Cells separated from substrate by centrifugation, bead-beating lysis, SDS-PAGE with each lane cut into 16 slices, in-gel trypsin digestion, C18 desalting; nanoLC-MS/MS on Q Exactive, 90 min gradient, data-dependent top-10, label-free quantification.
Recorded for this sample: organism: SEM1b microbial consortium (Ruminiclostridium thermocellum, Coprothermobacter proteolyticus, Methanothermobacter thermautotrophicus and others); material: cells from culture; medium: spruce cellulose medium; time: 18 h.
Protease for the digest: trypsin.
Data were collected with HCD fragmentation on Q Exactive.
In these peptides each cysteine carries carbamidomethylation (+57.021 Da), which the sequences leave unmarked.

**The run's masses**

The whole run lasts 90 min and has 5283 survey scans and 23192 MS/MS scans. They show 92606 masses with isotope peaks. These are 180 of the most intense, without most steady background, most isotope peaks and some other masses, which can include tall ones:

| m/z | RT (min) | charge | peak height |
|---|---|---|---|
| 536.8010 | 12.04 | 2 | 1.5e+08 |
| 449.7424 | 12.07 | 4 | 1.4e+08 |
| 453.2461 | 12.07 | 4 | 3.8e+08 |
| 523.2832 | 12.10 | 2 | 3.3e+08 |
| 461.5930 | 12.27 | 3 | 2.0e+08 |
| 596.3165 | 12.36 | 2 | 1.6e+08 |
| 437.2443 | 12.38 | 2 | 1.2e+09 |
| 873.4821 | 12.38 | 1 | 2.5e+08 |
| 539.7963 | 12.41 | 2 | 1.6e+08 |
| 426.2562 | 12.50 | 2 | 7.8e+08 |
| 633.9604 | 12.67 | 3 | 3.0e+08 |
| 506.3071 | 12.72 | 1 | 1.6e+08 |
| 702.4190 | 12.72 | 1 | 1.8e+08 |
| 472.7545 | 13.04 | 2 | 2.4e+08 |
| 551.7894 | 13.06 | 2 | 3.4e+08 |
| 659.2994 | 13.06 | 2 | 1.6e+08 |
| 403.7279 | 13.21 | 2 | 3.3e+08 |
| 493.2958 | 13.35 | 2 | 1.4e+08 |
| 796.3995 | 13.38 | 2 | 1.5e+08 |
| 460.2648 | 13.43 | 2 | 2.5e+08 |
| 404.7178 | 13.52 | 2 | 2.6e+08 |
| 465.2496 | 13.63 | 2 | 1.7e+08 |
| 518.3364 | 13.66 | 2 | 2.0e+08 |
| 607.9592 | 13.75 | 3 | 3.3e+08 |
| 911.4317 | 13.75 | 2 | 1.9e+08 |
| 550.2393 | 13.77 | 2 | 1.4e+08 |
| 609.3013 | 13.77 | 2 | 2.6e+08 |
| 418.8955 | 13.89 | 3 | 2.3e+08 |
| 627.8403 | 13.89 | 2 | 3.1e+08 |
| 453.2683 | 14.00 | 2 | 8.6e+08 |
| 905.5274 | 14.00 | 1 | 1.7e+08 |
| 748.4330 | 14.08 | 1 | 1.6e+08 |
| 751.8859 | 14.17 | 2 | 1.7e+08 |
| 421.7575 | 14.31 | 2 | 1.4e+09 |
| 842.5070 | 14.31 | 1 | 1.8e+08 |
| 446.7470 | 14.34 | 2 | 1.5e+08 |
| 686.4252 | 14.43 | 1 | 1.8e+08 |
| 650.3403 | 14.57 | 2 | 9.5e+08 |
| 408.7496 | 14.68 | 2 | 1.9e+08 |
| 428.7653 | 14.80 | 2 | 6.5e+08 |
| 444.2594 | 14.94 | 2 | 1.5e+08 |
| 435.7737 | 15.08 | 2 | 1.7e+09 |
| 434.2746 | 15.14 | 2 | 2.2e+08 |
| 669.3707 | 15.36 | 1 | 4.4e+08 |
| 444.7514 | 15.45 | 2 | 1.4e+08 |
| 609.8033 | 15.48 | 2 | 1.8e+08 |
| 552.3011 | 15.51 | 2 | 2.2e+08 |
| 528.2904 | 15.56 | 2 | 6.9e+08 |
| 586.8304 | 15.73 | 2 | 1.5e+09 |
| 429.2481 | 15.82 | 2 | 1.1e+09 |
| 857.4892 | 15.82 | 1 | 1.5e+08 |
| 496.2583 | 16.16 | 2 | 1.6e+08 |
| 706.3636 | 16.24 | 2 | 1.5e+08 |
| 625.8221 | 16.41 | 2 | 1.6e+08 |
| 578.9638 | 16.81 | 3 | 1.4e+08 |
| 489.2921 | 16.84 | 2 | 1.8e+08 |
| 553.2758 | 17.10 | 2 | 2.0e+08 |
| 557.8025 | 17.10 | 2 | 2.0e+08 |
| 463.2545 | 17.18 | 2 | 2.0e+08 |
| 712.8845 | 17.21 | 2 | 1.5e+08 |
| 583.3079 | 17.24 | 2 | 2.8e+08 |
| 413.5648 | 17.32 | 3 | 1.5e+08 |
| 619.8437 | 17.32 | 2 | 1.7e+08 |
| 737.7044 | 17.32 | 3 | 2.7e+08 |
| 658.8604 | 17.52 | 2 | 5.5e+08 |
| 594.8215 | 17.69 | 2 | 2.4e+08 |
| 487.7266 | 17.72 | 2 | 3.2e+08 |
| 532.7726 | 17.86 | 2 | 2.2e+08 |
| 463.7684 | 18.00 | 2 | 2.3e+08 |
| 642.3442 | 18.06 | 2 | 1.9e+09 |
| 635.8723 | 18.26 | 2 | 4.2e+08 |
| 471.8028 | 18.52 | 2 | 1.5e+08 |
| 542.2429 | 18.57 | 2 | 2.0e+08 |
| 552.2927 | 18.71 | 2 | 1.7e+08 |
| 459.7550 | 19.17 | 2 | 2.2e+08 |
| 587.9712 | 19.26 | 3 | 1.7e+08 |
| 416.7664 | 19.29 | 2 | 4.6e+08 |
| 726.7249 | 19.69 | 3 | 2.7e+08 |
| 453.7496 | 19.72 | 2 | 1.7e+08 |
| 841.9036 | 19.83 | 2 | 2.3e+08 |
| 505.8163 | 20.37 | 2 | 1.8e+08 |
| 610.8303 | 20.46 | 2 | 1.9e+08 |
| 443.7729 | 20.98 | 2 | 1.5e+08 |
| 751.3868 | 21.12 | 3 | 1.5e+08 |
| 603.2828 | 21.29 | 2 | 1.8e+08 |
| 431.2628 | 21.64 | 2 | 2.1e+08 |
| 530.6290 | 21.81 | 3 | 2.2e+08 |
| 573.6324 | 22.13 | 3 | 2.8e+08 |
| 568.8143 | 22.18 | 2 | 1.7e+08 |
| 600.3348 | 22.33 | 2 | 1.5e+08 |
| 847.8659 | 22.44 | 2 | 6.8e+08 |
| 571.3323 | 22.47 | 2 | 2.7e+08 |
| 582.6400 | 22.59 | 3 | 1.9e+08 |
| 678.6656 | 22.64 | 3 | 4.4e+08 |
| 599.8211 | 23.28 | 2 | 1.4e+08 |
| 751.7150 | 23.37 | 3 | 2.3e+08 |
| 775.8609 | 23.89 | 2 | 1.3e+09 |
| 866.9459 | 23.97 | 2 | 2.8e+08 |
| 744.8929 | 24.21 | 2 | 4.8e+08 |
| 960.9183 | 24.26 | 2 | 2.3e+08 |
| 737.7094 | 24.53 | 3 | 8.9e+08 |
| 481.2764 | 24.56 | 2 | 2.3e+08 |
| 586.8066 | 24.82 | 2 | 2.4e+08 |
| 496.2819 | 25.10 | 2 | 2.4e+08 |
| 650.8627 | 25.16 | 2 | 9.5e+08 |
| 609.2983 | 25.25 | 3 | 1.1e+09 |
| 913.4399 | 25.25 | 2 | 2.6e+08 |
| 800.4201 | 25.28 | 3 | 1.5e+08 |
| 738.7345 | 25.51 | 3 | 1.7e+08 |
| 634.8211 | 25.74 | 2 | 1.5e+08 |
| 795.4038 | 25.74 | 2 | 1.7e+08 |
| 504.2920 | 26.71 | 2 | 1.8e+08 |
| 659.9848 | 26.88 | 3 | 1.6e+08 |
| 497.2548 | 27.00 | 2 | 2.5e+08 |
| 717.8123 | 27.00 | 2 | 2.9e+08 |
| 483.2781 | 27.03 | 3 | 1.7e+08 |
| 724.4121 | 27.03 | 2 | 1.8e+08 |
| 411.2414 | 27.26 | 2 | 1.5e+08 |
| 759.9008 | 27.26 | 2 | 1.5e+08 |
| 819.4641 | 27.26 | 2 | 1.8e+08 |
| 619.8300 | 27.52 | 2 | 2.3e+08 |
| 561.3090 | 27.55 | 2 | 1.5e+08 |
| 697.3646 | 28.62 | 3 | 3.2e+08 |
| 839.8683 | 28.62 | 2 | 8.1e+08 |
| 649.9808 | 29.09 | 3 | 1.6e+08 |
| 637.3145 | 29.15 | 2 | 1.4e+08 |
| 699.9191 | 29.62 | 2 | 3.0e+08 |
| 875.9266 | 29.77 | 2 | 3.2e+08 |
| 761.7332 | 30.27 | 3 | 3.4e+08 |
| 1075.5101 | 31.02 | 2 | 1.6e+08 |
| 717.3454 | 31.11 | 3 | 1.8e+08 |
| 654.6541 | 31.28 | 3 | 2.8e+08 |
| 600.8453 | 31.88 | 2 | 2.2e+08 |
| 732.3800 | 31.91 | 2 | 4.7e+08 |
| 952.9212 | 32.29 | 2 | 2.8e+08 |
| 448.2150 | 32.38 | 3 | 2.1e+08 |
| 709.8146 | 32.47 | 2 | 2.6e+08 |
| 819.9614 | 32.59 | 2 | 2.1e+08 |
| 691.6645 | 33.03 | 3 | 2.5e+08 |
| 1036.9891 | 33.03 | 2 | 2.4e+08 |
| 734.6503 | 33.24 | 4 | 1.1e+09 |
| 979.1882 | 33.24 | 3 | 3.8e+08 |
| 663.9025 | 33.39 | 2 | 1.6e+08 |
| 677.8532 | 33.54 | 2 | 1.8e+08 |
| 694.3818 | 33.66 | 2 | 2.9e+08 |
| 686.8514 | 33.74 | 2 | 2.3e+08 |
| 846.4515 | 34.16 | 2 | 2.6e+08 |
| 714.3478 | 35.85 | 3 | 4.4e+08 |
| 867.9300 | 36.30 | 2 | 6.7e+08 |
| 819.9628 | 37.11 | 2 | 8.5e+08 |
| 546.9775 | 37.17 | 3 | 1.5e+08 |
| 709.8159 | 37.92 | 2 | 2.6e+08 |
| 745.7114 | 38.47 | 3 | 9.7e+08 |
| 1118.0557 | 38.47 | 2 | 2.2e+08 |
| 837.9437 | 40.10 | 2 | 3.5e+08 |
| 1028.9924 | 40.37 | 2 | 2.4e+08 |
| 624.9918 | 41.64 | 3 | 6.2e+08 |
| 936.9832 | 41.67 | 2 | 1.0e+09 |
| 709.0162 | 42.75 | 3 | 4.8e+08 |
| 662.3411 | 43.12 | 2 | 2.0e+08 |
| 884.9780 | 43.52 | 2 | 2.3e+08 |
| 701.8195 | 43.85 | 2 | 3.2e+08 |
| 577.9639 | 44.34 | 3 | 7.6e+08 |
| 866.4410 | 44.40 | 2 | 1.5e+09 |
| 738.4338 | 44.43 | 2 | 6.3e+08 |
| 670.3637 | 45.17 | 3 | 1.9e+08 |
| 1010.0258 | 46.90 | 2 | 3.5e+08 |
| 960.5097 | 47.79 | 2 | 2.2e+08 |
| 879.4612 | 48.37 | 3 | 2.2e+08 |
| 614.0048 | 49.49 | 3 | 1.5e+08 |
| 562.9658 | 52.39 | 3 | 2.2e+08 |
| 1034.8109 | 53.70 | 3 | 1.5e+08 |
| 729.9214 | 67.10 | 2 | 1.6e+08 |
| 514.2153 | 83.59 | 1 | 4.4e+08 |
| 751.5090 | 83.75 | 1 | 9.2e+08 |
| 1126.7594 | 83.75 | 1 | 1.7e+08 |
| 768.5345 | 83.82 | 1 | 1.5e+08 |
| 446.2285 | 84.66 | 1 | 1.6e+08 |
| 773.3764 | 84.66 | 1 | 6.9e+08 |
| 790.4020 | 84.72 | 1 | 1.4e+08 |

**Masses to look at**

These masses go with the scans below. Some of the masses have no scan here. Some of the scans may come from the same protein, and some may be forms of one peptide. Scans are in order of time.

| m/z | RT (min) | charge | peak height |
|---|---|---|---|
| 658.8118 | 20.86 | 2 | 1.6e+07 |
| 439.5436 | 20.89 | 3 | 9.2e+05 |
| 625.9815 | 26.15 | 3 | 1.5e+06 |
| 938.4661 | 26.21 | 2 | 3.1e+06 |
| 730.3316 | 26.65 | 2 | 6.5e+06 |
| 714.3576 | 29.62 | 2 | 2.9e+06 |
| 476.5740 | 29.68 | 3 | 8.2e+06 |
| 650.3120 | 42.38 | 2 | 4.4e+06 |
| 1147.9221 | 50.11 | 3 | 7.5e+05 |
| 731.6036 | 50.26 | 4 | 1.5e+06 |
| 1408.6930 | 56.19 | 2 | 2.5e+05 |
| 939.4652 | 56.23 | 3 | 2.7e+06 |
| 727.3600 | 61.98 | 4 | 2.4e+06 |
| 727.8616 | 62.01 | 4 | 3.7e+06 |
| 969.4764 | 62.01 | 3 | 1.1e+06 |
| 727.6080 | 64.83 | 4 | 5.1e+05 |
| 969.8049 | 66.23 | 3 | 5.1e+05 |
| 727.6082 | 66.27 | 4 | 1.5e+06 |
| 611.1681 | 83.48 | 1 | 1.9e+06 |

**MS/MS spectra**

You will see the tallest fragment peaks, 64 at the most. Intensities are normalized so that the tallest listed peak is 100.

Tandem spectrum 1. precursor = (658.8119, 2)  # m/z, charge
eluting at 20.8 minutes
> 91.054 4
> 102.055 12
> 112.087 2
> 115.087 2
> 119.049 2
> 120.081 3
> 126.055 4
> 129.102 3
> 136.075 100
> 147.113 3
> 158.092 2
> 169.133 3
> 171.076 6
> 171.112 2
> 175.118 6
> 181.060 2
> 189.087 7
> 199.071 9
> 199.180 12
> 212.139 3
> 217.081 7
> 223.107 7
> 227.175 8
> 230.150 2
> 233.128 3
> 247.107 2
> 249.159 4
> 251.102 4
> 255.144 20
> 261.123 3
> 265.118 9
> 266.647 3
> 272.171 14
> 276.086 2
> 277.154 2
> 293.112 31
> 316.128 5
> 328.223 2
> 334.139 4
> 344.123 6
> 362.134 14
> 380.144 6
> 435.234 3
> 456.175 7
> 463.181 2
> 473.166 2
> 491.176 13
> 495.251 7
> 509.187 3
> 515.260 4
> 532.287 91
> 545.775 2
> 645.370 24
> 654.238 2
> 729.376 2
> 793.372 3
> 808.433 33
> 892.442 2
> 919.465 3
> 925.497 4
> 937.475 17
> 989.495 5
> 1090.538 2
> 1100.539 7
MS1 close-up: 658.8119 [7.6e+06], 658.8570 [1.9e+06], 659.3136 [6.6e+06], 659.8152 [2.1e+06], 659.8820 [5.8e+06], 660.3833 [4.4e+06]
Matched peaks:
a1	102.055
imm R-NH3	112.087
imm Y	136.075
y1-NH3	158.092
y1	175.118
a2	189.087
b2-H2O	199.071
b2	217.081
int(SY-CO)	223.107
int(PY-CO)	233.128
int(YI-CO)	249.159
int(SY)	251.102
y2-NH3	255.144
int(PY)	261.123
int(YE-CO)	265.118
y2	272.171
int(YI)	277.154
int(YE)	293.112
b3-H2O	362.134
b3	380.144
y3	435.234
int(YEY)	456.175
b4-H2O	491.176
b4	509.187
y4-NH3	515.260
y4	532.287
y5	645.370
b5-H2O	654.238
y6	808.433
y7-H2O	919.465
y7	937.475
y8	1100.539
Top candidate: ESYEYIPYPR
Est. probability: 99%
Other possibilities: none in contention
Apparently also in the isolation window: LITPVAM[Oxidation]EEGLK (2+), giving y1 147.113, b2 227.175, b3 328.223, y7 793.372, y8 892.442, y9 989.495, y10 1090.538

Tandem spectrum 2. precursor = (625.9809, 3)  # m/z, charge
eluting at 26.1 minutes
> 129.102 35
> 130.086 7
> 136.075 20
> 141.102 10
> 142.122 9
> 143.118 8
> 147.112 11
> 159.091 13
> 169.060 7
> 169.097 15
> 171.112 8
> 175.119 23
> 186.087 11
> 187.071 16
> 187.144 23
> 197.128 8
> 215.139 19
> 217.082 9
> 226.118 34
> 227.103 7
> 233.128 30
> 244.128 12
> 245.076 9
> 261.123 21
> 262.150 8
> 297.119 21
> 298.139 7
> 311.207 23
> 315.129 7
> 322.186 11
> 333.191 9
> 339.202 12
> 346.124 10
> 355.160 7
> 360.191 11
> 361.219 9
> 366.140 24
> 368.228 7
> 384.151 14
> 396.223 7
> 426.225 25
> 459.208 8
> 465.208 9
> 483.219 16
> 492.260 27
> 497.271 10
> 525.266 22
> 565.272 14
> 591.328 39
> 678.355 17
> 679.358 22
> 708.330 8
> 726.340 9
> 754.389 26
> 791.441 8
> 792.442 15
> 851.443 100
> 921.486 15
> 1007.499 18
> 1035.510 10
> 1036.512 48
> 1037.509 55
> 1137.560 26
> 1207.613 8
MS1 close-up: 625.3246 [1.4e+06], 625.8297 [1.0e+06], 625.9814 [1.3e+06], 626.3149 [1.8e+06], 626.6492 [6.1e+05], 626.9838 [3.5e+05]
Matched peaks:
imm Y	136.075
int(PA-CO)	141.102
int(GI-CO)	143.118
b2-H2O	169.060
int(PA)	169.097
int(GI)	171.112
y1	175.119
int(GQ)	186.087
b2	187.071
int(VP)	197.128
int(PAG)	226.118
int(EP)	227.103
int(PY-CO)	233.128
int(PY)	261.123
y2	262.150
b3-H2O	297.119
b3	315.129
int(PAGI)	339.202
int(PYV)	360.191
y3	361.219
b4-H2O	384.151
int(PAGIG)	396.223
y7²⁺	426.225
b5-H2O	483.219
y4	492.260
int(PAGIGE)	525.266
y5	591.328
b8-H2O	708.330
b8	726.340
y6	754.389
y7	851.443
y9	1037.509
y11	1207.613
Top candidate: EGQSVPAGIGEPYVMVSR
Est. probability: 99%
Other possibilities: none in contention

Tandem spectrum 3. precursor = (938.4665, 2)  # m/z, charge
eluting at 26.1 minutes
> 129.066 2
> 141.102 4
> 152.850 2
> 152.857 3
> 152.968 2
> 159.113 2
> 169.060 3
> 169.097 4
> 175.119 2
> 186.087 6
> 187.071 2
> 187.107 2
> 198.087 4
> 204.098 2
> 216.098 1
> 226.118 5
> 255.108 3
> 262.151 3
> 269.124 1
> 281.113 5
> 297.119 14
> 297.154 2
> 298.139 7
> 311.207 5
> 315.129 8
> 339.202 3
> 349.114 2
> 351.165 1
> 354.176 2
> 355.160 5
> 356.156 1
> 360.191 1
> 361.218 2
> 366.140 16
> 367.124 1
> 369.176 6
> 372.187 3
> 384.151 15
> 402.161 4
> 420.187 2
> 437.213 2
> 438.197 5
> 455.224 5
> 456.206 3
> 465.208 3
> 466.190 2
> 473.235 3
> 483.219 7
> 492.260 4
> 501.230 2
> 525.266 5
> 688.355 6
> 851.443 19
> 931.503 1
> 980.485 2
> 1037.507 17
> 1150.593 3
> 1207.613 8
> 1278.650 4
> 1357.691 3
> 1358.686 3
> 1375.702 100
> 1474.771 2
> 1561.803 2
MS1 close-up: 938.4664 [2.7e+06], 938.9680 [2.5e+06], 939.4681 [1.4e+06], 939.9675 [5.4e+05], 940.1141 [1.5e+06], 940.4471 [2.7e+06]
The same neutral mass as scan 2, in a different charge state and at about the same time. The peaks in common include scan 2's b3, y1, y2, y3, y4, y7, y9 and y11.
Matched peaks:
int(AG)	129.066
int(PA-CO)	141.102
int(SV-CO)	159.113
b2-H2O	169.060
int(PA)	169.097
y1	175.119
int(GQ)	186.087
b2	187.071
int(SV)	187.107
int(QS-H2O)	198.087
int(QS)	216.098
int(PAG)	226.118
y2	262.151
b3-H2O	297.119
b3	315.129
int(PAGI)	339.202
int(PYV)	360.191
y3	361.218
int(GQSV)	372.187
b4-H2O	384.151
b4	402.161
a5	473.235
b5-H2O	483.219
y4	492.260
b5	501.230
int(PAGIGE)	525.266
y13²⁺	688.355
y7	851.443
y8	980.485
y9	1037.507
y10	1150.593
y11	1207.613
y12	1278.650
y13-H2O	1357.691
y13-NH3	1358.686
y13	1375.702
y14	1474.771
y15	1561.803
Top candidate: EGQSVPAGIGEPYVMVSR
Est. probability: 99%
Other possibilities: none in contention

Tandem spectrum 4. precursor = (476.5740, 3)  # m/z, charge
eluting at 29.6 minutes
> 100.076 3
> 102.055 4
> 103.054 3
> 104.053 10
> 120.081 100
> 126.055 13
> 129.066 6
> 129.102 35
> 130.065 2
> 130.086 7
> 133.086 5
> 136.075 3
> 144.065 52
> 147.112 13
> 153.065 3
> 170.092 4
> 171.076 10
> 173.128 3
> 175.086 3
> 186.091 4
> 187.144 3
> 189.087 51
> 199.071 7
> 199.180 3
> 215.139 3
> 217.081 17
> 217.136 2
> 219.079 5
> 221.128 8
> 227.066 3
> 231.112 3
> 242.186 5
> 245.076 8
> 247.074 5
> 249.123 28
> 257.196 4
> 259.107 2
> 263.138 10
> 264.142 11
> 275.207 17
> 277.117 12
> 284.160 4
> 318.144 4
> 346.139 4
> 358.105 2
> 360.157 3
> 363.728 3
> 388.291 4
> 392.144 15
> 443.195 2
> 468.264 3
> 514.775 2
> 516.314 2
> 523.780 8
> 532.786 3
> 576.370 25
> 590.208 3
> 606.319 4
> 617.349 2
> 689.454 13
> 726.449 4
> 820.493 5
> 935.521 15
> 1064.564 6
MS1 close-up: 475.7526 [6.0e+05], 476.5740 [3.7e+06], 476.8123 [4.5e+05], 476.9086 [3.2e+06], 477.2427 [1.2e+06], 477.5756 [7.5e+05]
Matched peaks:
imm E	102.055
imm M	104.053
imm F	120.081
y1-H2O	129.102
y1-NH3	130.086
y1	147.112
int(LT-CO)	187.144
a2	189.087
b2-H2O	199.071
int(LT)	215.139
b2	217.081
int(DM-CO)	219.079
int(TF-CO)	221.128
int(ED-H2O)	227.066
int(TF-H2O)	231.112
int(IK)	242.186
int(ED)	245.076
int(DM)	247.074
int(TF)	249.123
y2-H2O	257.196
int(FE-H2O)	259.107
y2	275.207
int(FE)	277.117
b3-H2O	346.139
int(DML)	360.157
y3	388.291
int(FED)	392.144
y8²⁺	468.264
y9-H2O²⁺	523.780
y9²⁺	532.786
y5	576.370
b5-H2O	590.208
y10²⁺	606.319
y6	689.454
y7	820.493
y8	935.521
y9	1064.564
Top candidate: DTFEDMLTSIKK
Est. probability: 99%
Other possibilities: none in contention

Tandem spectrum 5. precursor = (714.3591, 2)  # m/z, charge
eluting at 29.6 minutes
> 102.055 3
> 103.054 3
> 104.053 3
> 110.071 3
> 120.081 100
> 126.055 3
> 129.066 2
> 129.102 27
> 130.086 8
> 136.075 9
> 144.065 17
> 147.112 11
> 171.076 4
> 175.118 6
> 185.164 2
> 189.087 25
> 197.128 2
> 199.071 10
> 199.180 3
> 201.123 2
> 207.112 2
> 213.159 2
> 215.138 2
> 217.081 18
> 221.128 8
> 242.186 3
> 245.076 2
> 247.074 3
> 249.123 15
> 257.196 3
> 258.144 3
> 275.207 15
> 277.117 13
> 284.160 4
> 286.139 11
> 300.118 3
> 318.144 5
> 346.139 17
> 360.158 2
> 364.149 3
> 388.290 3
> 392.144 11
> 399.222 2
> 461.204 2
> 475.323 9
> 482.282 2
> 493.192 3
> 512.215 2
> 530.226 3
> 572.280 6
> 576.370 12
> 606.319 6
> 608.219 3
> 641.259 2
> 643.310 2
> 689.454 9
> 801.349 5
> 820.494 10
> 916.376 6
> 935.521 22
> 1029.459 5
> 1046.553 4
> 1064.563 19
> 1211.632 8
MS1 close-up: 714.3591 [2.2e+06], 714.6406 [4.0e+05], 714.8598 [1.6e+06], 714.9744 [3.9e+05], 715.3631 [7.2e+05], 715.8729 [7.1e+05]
The same neutral mass as scan 4, at another charge and at about the same time. Recurring here: scan 4's y2, y3, y5, y6, y7, y8, y9 and y10²⁺.
Matched peaks:
imm E	102.055
imm M	104.053
imm F	120.081
y1-H2O	129.102
y1-NH3	130.086
y1	147.112
a2	189.087
int(LT-H2O)	197.128
b2-H2O	199.071
int(SI)	201.123
int(LT)	215.138
b2	217.081
int(TF-CO)	221.128
int(IK)	242.186
int(ED)	245.076
int(DM)	247.074
int(TF)	249.123
y2-H2O	257.196
y2	275.207
int(FE)	277.117
b3-H2O	346.139
int(DML)	360.158
b3	364.149
y3	388.290
int(FED)	392.144
int(DMLT)	461.204
y4	475.323
b4	493.192
y5	576.370
y10²⁺	606.319
b5	608.219
y6	689.454
y7	820.494
y8	935.521
y9-H2O	1046.553
y9	1064.563
y10	1211.632
Top candidate: DTFEDMLTSIKK
Est. probability: 99%
Other possibilities: none in contention

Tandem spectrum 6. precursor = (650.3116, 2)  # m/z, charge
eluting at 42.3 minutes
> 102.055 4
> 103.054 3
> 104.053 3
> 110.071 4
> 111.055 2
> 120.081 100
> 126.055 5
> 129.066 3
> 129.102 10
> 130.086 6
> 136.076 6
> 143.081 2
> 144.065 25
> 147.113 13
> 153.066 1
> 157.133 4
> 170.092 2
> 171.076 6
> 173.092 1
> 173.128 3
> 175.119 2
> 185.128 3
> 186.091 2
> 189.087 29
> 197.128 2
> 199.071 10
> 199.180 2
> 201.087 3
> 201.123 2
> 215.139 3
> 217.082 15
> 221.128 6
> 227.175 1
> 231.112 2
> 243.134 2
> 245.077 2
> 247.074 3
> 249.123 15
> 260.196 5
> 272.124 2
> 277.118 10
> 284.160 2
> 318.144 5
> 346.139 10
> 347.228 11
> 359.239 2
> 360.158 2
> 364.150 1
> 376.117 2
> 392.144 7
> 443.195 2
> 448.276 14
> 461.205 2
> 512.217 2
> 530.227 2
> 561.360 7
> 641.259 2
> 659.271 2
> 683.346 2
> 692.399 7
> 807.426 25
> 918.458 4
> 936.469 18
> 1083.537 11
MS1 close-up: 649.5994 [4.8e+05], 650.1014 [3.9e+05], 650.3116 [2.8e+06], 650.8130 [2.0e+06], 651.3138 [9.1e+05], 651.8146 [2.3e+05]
Relative to scan 4, this peptide measures about 128.09 Da lighter. The peaks in common include scan 4's b2 and y1. Moved by the same mass: that scan's y3 to 260.196 (y2 here), y5 to 448.276 (y4 here), y6 to 561.360 (y5 here), y7 to 692.399 (y6 here), y8 to 807.426 (y7 here).
Matched peaks:
imm E	102.055
imm M	104.053
imm F	120.081
y1-H2O	129.102
y1-NH3	130.086
y1	147.113
int(SI-CO)	173.128
a2	189.087
int(LT-H2O)	197.128
b2-H2O	199.071
int(SI)	201.123
int(LT)	215.139
b2	217.082
int(TF-CO)	221.128
int(TF-H2O)	231.112
int(ED)	245.077
int(DM)	247.074
int(TF)	249.123
y2	260.196
int(FE)	277.118
b3-H2O	346.139
y3	347.228
int(DML)	360.158
b3	364.150
int(EDM)	376.117
int(FED)	392.144
y4	448.276
int(DMLT)	461.205
y5	561.360
y6	692.399
y7	807.426
y8-H2O	918.458
y8	936.469
y9	1083.537
Top candidate: DTFEDMLTSIK
Est. probability: 99%
Other possibilities: none in contention

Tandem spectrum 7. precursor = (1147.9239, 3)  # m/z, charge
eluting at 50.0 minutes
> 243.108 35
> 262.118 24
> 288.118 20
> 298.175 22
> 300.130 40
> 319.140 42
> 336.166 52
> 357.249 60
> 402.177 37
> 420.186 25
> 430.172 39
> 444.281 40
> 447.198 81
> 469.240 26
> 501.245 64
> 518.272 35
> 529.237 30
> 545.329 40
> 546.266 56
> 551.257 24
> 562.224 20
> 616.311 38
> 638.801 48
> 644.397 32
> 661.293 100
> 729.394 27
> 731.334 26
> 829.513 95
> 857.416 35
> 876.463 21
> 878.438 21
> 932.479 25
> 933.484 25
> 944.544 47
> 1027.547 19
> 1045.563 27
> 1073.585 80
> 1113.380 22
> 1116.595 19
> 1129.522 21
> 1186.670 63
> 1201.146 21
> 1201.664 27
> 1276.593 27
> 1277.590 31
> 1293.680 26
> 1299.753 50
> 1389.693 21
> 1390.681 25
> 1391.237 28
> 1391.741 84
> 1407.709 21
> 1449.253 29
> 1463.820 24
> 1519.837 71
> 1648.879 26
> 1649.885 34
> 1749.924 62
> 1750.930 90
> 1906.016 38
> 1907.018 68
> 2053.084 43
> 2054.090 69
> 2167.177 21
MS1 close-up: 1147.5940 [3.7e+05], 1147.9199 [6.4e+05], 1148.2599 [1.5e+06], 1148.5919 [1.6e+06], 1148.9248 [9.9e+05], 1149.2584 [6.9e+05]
Matched peaks:
int(GGQ)	243.108
b3	262.118
int(TEG)	288.118
int(PVT)	298.175
int(GGGQ)	300.130
b4	319.140
y3	357.249
int(TGNF)	420.186
b5-NH3	430.172
y4	444.281
b5	447.198
int(PVTGN)	469.240
a6	518.272
b6-NH3	529.237
y5	545.329
b6	546.266
int(PVTGNF)	616.311
y6	644.397
b7	661.293
y8	829.513
b9	857.416
y9	944.544
y10	1073.585
b12	1129.522
y11	1186.670
b13	1276.593
b13 13C	1277.590
y12	1299.753
b27-H2O²⁺	1390.681
y26²⁺	1391.237
y26²⁺ 13C	1391.741
y14	1519.837
y15	1648.879
y15 13C	1649.885
y16	1749.924
y16 13C	1750.930
y18	1906.016
y18 13C	1907.018
y19	2053.084
y19 13C	2054.090
Top candidate: FGGGQVDPVTGNFIFGVTEGYLIEDGKVTSPIK
Est. probability: 99%
Other possibilities: none in contention

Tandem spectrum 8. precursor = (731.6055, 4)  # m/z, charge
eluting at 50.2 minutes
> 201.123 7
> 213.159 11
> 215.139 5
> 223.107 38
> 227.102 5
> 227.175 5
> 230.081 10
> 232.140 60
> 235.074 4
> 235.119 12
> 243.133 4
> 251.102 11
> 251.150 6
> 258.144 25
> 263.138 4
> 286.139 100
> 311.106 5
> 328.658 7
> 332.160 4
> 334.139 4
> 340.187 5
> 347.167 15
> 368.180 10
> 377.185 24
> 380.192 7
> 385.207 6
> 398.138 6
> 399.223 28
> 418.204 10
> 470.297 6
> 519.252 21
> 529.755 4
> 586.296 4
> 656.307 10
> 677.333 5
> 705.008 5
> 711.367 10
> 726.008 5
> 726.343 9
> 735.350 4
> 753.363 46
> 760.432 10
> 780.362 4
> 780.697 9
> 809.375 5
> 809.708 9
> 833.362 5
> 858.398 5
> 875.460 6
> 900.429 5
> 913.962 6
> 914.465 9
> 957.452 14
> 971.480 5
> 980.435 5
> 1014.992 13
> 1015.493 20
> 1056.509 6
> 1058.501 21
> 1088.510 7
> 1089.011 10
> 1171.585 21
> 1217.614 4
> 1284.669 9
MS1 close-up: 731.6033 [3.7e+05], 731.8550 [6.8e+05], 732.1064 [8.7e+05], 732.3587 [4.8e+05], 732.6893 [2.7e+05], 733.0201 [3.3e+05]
Matched peaks:
int(LV)	213.159
int(LT)	215.139
int(SY-CO)	223.107
int(IL)	227.175
y2	232.140
int(M[Oxidation]S)	235.074
int(PH)	235.119
int(LE)	243.133
int(SY)	251.102
int(HL)	251.150
a3	258.144
b3	286.139
int(YM[Oxidation])	311.106
y6²⁺	328.658
y3	347.167
y7-H2O²⁺	368.180
y7²⁺	377.185
int(LEH)	380.192
int(SYM[Oxidation])	398.138
b4	399.223
y4	418.204
y5	519.252
y10²⁺	529.755
y11²⁺	586.296
y6	656.307
y13²⁺	711.367
y19³⁺	726.008
y19³⁺ 13C	726.343
y7-H2O	735.350
y7	753.363
y20³⁺	780.362
y20³⁺ 13C	780.697
y21³⁺	809.375
y21³⁺ 13C	809.708
y8	900.429
y16²⁺	913.962
y16²⁺ 13C	914.465
y9	957.452
y17²⁺	971.480
y18²⁺	1014.992
y18²⁺ 13C	1015.493
y19-CH4SO²⁺	1056.509
y10	1058.501
y19²⁺	1088.510
y19²⁺ 13C	1089.011
y11	1171.585
y12	1284.669
Top candidate: DGILVSYM[Oxidation]SDYLEHLLTGFPHTAN[Deamidated]GR
Est. probability: 99%
Other possibilities: none in contention

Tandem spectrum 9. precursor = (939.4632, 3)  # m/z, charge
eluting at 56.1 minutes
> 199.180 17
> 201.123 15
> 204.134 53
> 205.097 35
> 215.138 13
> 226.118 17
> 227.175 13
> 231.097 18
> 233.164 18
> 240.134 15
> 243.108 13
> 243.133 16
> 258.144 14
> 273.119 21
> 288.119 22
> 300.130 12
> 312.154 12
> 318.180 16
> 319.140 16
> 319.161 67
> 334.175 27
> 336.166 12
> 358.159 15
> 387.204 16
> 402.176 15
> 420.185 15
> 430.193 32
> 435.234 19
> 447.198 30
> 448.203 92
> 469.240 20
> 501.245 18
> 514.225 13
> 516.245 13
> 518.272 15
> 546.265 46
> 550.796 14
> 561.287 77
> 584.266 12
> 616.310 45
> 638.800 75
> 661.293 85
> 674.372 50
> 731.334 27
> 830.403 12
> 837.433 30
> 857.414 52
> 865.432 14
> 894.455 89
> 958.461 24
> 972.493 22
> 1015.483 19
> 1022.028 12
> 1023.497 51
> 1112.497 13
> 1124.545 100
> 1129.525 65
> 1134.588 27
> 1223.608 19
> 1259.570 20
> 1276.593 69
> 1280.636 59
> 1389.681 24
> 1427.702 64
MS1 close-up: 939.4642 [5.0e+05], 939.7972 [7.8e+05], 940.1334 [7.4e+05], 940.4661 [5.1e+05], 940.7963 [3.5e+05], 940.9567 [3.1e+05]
Against scan 7, this peptide measures about 625.38 Da lighter. Shared peaks include that scan's b4, b5, b6, b7, b9, b12 and b13. Moved by the same mass: scan 7's y8 to 204.134 (y2 here), y9 to 319.161 (y3 here), y10 to 448.203 (y4 here), y11 to 561.287 (y5 here), y12 to 674.372 (y6 here).
Matched peaks:
int(LI-CO)	199.180
int(VT)	201.123
y2	204.134
b2	205.097
int(IE-CO)	215.138
int(LI)	227.175
int(TE)	231.097
int(VTG-H2O)	240.134
int(GGQ)	243.108
int(IE)	243.133
int(VTG)	258.144
int(TGN)	273.119
int(TEG)	288.119
int(GGGQ)	300.130
int(VDP)	312.154
int(IFG)	318.180
b4	319.140
y3	319.161
int(GYL)	334.175
int(IED)	358.159
int(TGNF)	420.185
y4-H2O	430.193
b5	447.198
y4	448.203
int(PVTGN)	469.240
a6	518.272
b6	546.265
y5	561.287
int(PVTGNF)	616.310
b7	661.293
y6	674.372
y7	837.433
b9	857.414
y8	894.455
b10	958.461
b11	1015.483
y9	1023.497
b12-NH3	1112.497
y10	1124.545
b12	1129.525
y11	1223.608
b13-NH3	1259.570
b13	1276.593
y12	1280.636
b14	1389.681
y13	1427.702
Top candidate: FGGGQVDPVTGNFIFGVTEGYLIEDGK
Est. probability: 99%
Other possibilities: none in contention

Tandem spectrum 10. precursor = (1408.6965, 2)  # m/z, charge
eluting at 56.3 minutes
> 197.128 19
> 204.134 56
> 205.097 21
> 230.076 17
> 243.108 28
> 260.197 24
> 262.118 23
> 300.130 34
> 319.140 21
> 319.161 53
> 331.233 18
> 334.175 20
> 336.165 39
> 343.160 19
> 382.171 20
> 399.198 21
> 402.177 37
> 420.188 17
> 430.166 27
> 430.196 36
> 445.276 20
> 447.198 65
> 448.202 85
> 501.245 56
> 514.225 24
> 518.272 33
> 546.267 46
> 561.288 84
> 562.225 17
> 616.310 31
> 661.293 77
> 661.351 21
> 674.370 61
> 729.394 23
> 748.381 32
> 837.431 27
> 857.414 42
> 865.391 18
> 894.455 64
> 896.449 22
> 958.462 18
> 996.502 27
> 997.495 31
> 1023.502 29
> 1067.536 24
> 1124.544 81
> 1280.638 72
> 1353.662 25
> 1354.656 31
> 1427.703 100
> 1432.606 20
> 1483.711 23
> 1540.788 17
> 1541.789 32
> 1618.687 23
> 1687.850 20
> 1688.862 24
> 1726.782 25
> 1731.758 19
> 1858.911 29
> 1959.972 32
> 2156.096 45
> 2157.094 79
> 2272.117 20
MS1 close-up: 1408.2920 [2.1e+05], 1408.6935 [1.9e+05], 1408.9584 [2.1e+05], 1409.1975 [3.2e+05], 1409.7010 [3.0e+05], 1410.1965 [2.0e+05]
Same neutral mass as scan 9, in a different charge state and at about the same time. The peaks in common include that scan's y5, y6, y7, y8, y9, y10, y12 and y13.
Matched peaks:
int(PV)	197.128
y2	204.134
b2	205.097
int(GGQ)	243.108
b3	262.118
int(GGGQ)	300.130
b4	319.140
y3	319.161
int(GYL)	334.175
int(QVD)	343.160
int(TGNF)	420.188
y4-H2O	430.196
b5	447.198
y4	448.202
a6	518.272
b6	546.267
y5	561.288
int(PVTGNF)	616.310
b7	661.293
y6	674.370
y7	837.431
b9	857.414
y8	894.455
b10	958.462
y9	1023.502
y10	1124.544
y12	1280.638
y13	1427.703
y14	1540.788
y15	1687.850
y15 13C	1688.862
y17	1858.911
y18	1959.972
y20	2156.096
y20 13C	2157.094
Top candidate: FGGGQVDPVTGNFIFGVTEGYLIEDGK
Est. probability: 99%
Other possibilities: none in contention

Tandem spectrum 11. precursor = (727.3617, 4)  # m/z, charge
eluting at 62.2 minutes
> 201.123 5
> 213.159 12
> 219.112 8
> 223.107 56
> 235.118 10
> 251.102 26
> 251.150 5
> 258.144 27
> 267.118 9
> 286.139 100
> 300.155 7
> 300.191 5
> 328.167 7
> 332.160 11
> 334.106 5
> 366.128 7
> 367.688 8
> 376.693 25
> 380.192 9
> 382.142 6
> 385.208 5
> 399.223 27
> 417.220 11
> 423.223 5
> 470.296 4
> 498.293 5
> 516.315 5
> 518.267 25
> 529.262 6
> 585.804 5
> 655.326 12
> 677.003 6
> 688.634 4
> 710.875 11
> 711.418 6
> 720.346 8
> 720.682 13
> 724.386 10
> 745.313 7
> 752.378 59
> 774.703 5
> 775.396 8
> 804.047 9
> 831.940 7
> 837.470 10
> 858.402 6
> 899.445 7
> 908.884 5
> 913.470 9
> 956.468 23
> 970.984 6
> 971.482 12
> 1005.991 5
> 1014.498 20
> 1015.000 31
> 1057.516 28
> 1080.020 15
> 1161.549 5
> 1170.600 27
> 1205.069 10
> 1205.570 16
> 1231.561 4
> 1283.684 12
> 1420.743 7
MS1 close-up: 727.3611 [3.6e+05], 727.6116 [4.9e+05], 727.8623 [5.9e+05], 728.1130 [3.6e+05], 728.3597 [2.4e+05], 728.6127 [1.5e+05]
Relative to scan 8, the neutral mass is about 16.98 Da lighter. Shared peaks include that scan's b3 and b4. Shifted by that mass, divided by the ion's charge: that scan's y19²⁺ to 1080.020, y19³⁺ to 720.346, y20³⁺ to 774.703.
Matched peaks:
int(LV)	213.159
y6³⁺	219.112
int(SY-CO)	223.107
int(PH)	235.118
int(SY)	251.102
int(HL)	251.150
a3	258.144
b3	286.139
int(LVS)	300.191
y6²⁺	328.167
int(MSD)	334.106
int(SDY)	366.128
y7-H2O²⁺	367.688
y7²⁺	376.693
int(LEH)	380.192
int(SYM)	382.142
b4	399.223
y4	417.220
a5	470.296
b5	498.293
y5	518.267
y10²⁺	529.262
y11²⁺	585.804
y6	655.326
y13²⁺	710.875
y19³⁺	720.346
y19³⁺ 13C	720.682
y7	752.378
y20³⁺	774.703
y14²⁺	775.396
y15²⁺	831.940
y8	899.445
y16²⁺	913.470
y9	956.468
y17²⁺	970.984
y17²⁺ 13C	971.482
y18-NH3²⁺	1005.991
y18²⁺	1014.498
y18²⁺ 13C	1015.000
y10	1057.516
y19²⁺	1080.020
y20²⁺	1161.549
y11	1170.600
y21²⁺	1205.069
y21²⁺ 13C	1205.570
y12	1283.684
y13	1420.743
Top candidate: DGILVSYMSDYLEHLLTGFPHTANGR
Est. probability: 99%
Other possibilities: none in contention

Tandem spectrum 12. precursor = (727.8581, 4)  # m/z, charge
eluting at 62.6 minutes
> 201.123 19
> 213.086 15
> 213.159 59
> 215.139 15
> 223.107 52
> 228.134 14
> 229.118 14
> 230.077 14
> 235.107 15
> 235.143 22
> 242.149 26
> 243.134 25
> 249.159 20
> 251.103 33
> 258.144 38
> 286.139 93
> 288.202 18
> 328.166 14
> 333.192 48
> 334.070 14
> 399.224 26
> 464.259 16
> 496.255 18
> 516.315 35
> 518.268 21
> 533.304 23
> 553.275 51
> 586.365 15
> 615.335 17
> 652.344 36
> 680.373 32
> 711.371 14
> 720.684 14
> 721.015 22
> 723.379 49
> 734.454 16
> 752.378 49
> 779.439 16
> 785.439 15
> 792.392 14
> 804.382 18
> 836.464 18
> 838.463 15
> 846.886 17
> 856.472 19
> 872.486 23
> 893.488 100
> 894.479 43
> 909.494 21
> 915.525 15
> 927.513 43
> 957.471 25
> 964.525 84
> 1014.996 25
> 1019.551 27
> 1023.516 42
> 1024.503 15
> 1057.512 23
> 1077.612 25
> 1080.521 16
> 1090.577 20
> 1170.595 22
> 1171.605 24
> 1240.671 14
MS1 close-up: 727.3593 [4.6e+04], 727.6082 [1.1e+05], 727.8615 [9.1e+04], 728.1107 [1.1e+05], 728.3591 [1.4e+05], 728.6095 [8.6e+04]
Matched peaks:
a3	258.144
b3	286.139
y6²⁺	328.166
b4	399.224
y5	518.268
y7	752.378
y10	1057.512
y11	1170.595
y11 13C	1171.605
Top candidate: DGILVSYMSDYLEHLLTGFPHTANGR at M+2
Est. probability: 90%
Other possibilities: none in contention

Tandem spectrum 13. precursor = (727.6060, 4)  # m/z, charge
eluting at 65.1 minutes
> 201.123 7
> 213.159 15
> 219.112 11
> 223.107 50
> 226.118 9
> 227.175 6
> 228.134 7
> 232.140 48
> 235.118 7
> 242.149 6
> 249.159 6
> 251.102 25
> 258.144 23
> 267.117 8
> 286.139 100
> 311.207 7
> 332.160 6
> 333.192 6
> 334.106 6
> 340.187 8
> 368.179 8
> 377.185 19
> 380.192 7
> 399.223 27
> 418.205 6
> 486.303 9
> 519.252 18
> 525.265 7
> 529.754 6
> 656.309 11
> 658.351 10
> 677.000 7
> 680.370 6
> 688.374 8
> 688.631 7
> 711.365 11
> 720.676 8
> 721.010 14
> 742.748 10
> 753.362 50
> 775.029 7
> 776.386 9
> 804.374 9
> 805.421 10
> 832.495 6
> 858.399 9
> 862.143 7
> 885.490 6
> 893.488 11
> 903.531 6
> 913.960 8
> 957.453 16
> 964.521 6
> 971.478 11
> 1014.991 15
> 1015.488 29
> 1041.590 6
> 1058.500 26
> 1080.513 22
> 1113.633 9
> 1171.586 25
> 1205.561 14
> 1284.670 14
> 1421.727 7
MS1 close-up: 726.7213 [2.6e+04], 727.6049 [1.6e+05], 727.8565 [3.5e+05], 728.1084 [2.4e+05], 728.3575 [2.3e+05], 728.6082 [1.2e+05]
Compared with scan 11, the neutral mass is about 0.98 Da heavier. Recurring here: scan 11's b3 and b4. Shifted by that mass, divided by the ion's charge: scan 11's y4 to 418.205, y5 to 519.252, y6 to 656.309, y7 to 753.362, y7²⁺ to 377.185.
Matched peaks:
int(LV)	213.159
int(SY-CO)	223.107
int(IL)	227.175
y2	232.140
int(PH)	235.118
int(SY)	251.102
a3	258.144
b3	286.139
int(MSD)	334.106
y7-H2O²⁺	368.179
y7²⁺	377.185
int(LEH)	380.192
b4	399.223
y4	418.205
y5	519.252
y10²⁺	529.754
y6	656.309
y18³⁺	677.000
y13²⁺	711.365
y19³⁺	720.676
y19³⁺ 13C	721.010
y7	753.362
y20³⁺	775.029
y16²⁺	913.960
y9	957.453
y17²⁺	971.478
y18²⁺	1014.991
y18²⁺ 13C	1015.488
y10	1058.500
y19²⁺	1080.513
y11	1171.586
y21²⁺	1205.561
y12	1284.670
y13	1421.727
Top candidate: DGILVSYMSDYLEHLLTGFPHTAN[Deamidated]GR
Est. probability: 99%
Other possibilities: none in contention

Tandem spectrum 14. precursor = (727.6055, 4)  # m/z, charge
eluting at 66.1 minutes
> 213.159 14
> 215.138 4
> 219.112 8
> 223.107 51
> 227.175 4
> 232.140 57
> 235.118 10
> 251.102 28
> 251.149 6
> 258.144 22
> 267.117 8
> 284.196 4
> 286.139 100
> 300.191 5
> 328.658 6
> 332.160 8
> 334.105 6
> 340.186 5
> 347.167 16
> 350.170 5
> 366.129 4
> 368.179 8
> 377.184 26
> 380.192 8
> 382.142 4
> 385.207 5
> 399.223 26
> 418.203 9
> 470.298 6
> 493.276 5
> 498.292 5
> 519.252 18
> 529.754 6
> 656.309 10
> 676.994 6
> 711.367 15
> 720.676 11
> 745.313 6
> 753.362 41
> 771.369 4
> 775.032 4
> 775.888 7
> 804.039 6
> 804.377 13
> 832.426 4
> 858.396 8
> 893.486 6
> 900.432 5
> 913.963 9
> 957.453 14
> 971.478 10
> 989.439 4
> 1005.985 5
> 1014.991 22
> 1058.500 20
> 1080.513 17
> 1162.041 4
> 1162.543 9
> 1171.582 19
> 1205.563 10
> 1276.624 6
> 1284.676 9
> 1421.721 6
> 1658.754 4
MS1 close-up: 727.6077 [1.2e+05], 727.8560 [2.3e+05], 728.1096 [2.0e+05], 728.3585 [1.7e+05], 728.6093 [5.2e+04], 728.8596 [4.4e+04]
The same precursor as scan 13. Recurring here: that scan's y16²⁺, y17²⁺, y18²⁺, y18³⁺, y19²⁺, y19³⁺, y20³⁺ and y21²⁺.
Matched peaks:
int(LV)	213.159
int(LT)	215.138
int(SY-CO)	223.107
int(IL)	227.175
y2	232.140
int(PH)	235.118
int(SY)	251.102
int(HL)	251.149
a3	258.144
int(GIL)	284.196
b3	286.139
int(LVS)	300.191
y6²⁺	328.658
int(VSY-H2O)	332.160
int(MSD)	334.105
y3	347.167
int(VSY)	350.170
int(SDY)	366.129
y7-H2O²⁺	368.179
y7²⁺	377.184
int(LEH)	380.192
int(SYM)	382.142
b4	399.223
y4	418.203
a5	470.298
int(LEHL)	493.276
b5	498.292
y5	519.252
y10²⁺	529.754
y6	656.309
y18³⁺	676.994
y13²⁺	711.367
y19³⁺	720.676
y7	753.362
y20³⁺	775.032
y14²⁺	775.888
y21³⁺	804.039
y21³⁺ 13C	804.377
y15²⁺	832.426
y8	900.432
y16²⁺	913.963
y9	957.453
y17²⁺	971.478
y18-H2O²⁺	1005.985
y18²⁺	1014.991
y10	1058.500
y19²⁺	1080.513
y20²⁺	1162.041
y20²⁺ 13C	1162.543
y11	1171.582
y21²⁺	1205.563
y12	1284.676
y13	1421.721
Top candidate: DGILVSYMSDYLEHLLTGFPHTAN[Deamidated]GR
Est. probability: 99%
Other possibilities: none in contention

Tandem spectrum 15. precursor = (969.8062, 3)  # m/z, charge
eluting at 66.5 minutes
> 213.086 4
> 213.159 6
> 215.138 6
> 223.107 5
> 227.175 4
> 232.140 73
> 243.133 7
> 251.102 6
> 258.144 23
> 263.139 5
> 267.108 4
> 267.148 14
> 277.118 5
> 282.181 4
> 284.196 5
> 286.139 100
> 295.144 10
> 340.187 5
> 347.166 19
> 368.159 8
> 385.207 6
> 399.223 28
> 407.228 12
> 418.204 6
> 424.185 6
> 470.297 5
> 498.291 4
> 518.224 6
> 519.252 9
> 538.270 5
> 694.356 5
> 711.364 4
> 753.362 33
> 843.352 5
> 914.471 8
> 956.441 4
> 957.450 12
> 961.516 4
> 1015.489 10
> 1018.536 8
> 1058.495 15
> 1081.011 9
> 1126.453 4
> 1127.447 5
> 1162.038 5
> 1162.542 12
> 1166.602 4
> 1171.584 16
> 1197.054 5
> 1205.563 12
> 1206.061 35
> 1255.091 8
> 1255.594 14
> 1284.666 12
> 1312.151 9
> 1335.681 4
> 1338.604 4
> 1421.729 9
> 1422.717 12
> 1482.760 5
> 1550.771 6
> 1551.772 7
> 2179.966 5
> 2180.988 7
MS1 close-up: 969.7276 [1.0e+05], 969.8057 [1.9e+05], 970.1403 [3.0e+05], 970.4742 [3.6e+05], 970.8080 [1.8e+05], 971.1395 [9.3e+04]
Same neutral mass as scan 13, in a different charge state. The peaks in common include scan 13's y7, y9, y10, y11, y12, y13, y13²⁺ and y21²⁺.
Matched peaks:
int(LV)	213.159
int(LT)	215.138
int(SY-CO)	223.107
int(IL)	227.175
y2	232.140
int(LE)	243.133
int(SY)	251.102
a3	258.144
int(EH)	267.108
int(GIL)	284.196
b3	286.139
y3	347.166
b4	399.223
y4	418.204
a5	470.297
b5	498.291
y5	519.252
y13²⁺	711.364
y7	753.362
y9	957.450
y10	1058.495
y20²⁺	1162.038
y20²⁺ 13C	1162.542
y11	1171.584
y21-NH3²⁺	1197.054
y21²⁺	1205.563
y22²⁺	1255.091
y22²⁺ 13C	1255.594
y12	1284.666
y13	1421.729
y14	1550.771
y14 13C	1551.772
Top candidate: DGILVSYMSDYLEHLLTGFPHTAN[Deamidated]GR
Est. probability: 99%
Other possibilities: none in contention

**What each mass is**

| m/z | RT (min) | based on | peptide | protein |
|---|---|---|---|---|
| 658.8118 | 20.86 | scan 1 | ESYEYIPYPR | tldD |
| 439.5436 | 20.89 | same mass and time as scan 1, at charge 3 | ESYEYIPYPR | tldD |
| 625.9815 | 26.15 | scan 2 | EGQSVPAGIGEPYVMVSR | tldD |
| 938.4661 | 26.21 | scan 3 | EGQSVPAGIGEPYVMVSR | tldD |
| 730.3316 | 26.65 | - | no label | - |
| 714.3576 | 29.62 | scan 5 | DTFEDMLTSIKK | tldD |
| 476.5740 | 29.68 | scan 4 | DTFEDMLTSIKK | tldD |
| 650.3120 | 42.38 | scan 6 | DTFEDMLTSIK | tldD |
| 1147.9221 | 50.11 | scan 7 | FGGGQVDPVTGNFIFGVTEGYLIEDGKVTSPIK | tldD |
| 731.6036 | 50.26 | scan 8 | DGILVSYM[Oxidation]SDYLEHLLTGFPHTAN[Deamidated]GR | tldD |
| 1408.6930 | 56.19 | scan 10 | FGGGQVDPVTGNFIFGVTEGYLIEDGK | tldD |
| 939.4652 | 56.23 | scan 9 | FGGGQVDPVTGNFIFGVTEGYLIEDGK | tldD |
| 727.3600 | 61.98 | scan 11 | DGILVSYMSDYLEHLLTGFPHTANGR | tldD |
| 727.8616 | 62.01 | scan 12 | DGILVSYMSDYLEHLLTGFPHTANGR at M+2 | tldD |
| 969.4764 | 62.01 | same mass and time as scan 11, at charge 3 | DGILVSYMSDYLEHLLTGFPHTANGR | tldD |
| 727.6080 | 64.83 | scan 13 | DGILVSYMSDYLEHLLTGFPHTAN[Deamidated]GR | tldD |
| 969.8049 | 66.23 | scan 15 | DGILVSYMSDYLEHLLTGFPHTAN[Deamidated]GR | tldD |
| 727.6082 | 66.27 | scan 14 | DGILVSYMSDYLEHLLTGFPHTAN[Deamidated]GR | tldD |
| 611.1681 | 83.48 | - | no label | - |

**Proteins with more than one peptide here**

- Scans 1, 2, 3, 4, 5, 6, 7, 8, 9, 10, 11, 12, 13, 14 and 15: 7 peptides of TldD protein (tldD, B5Y9Y2, Coprothermobacter proteolyticus). These scans cover residues 307-332, 334-343, 354-365, 372-404 and 438-455 of its 461 residues.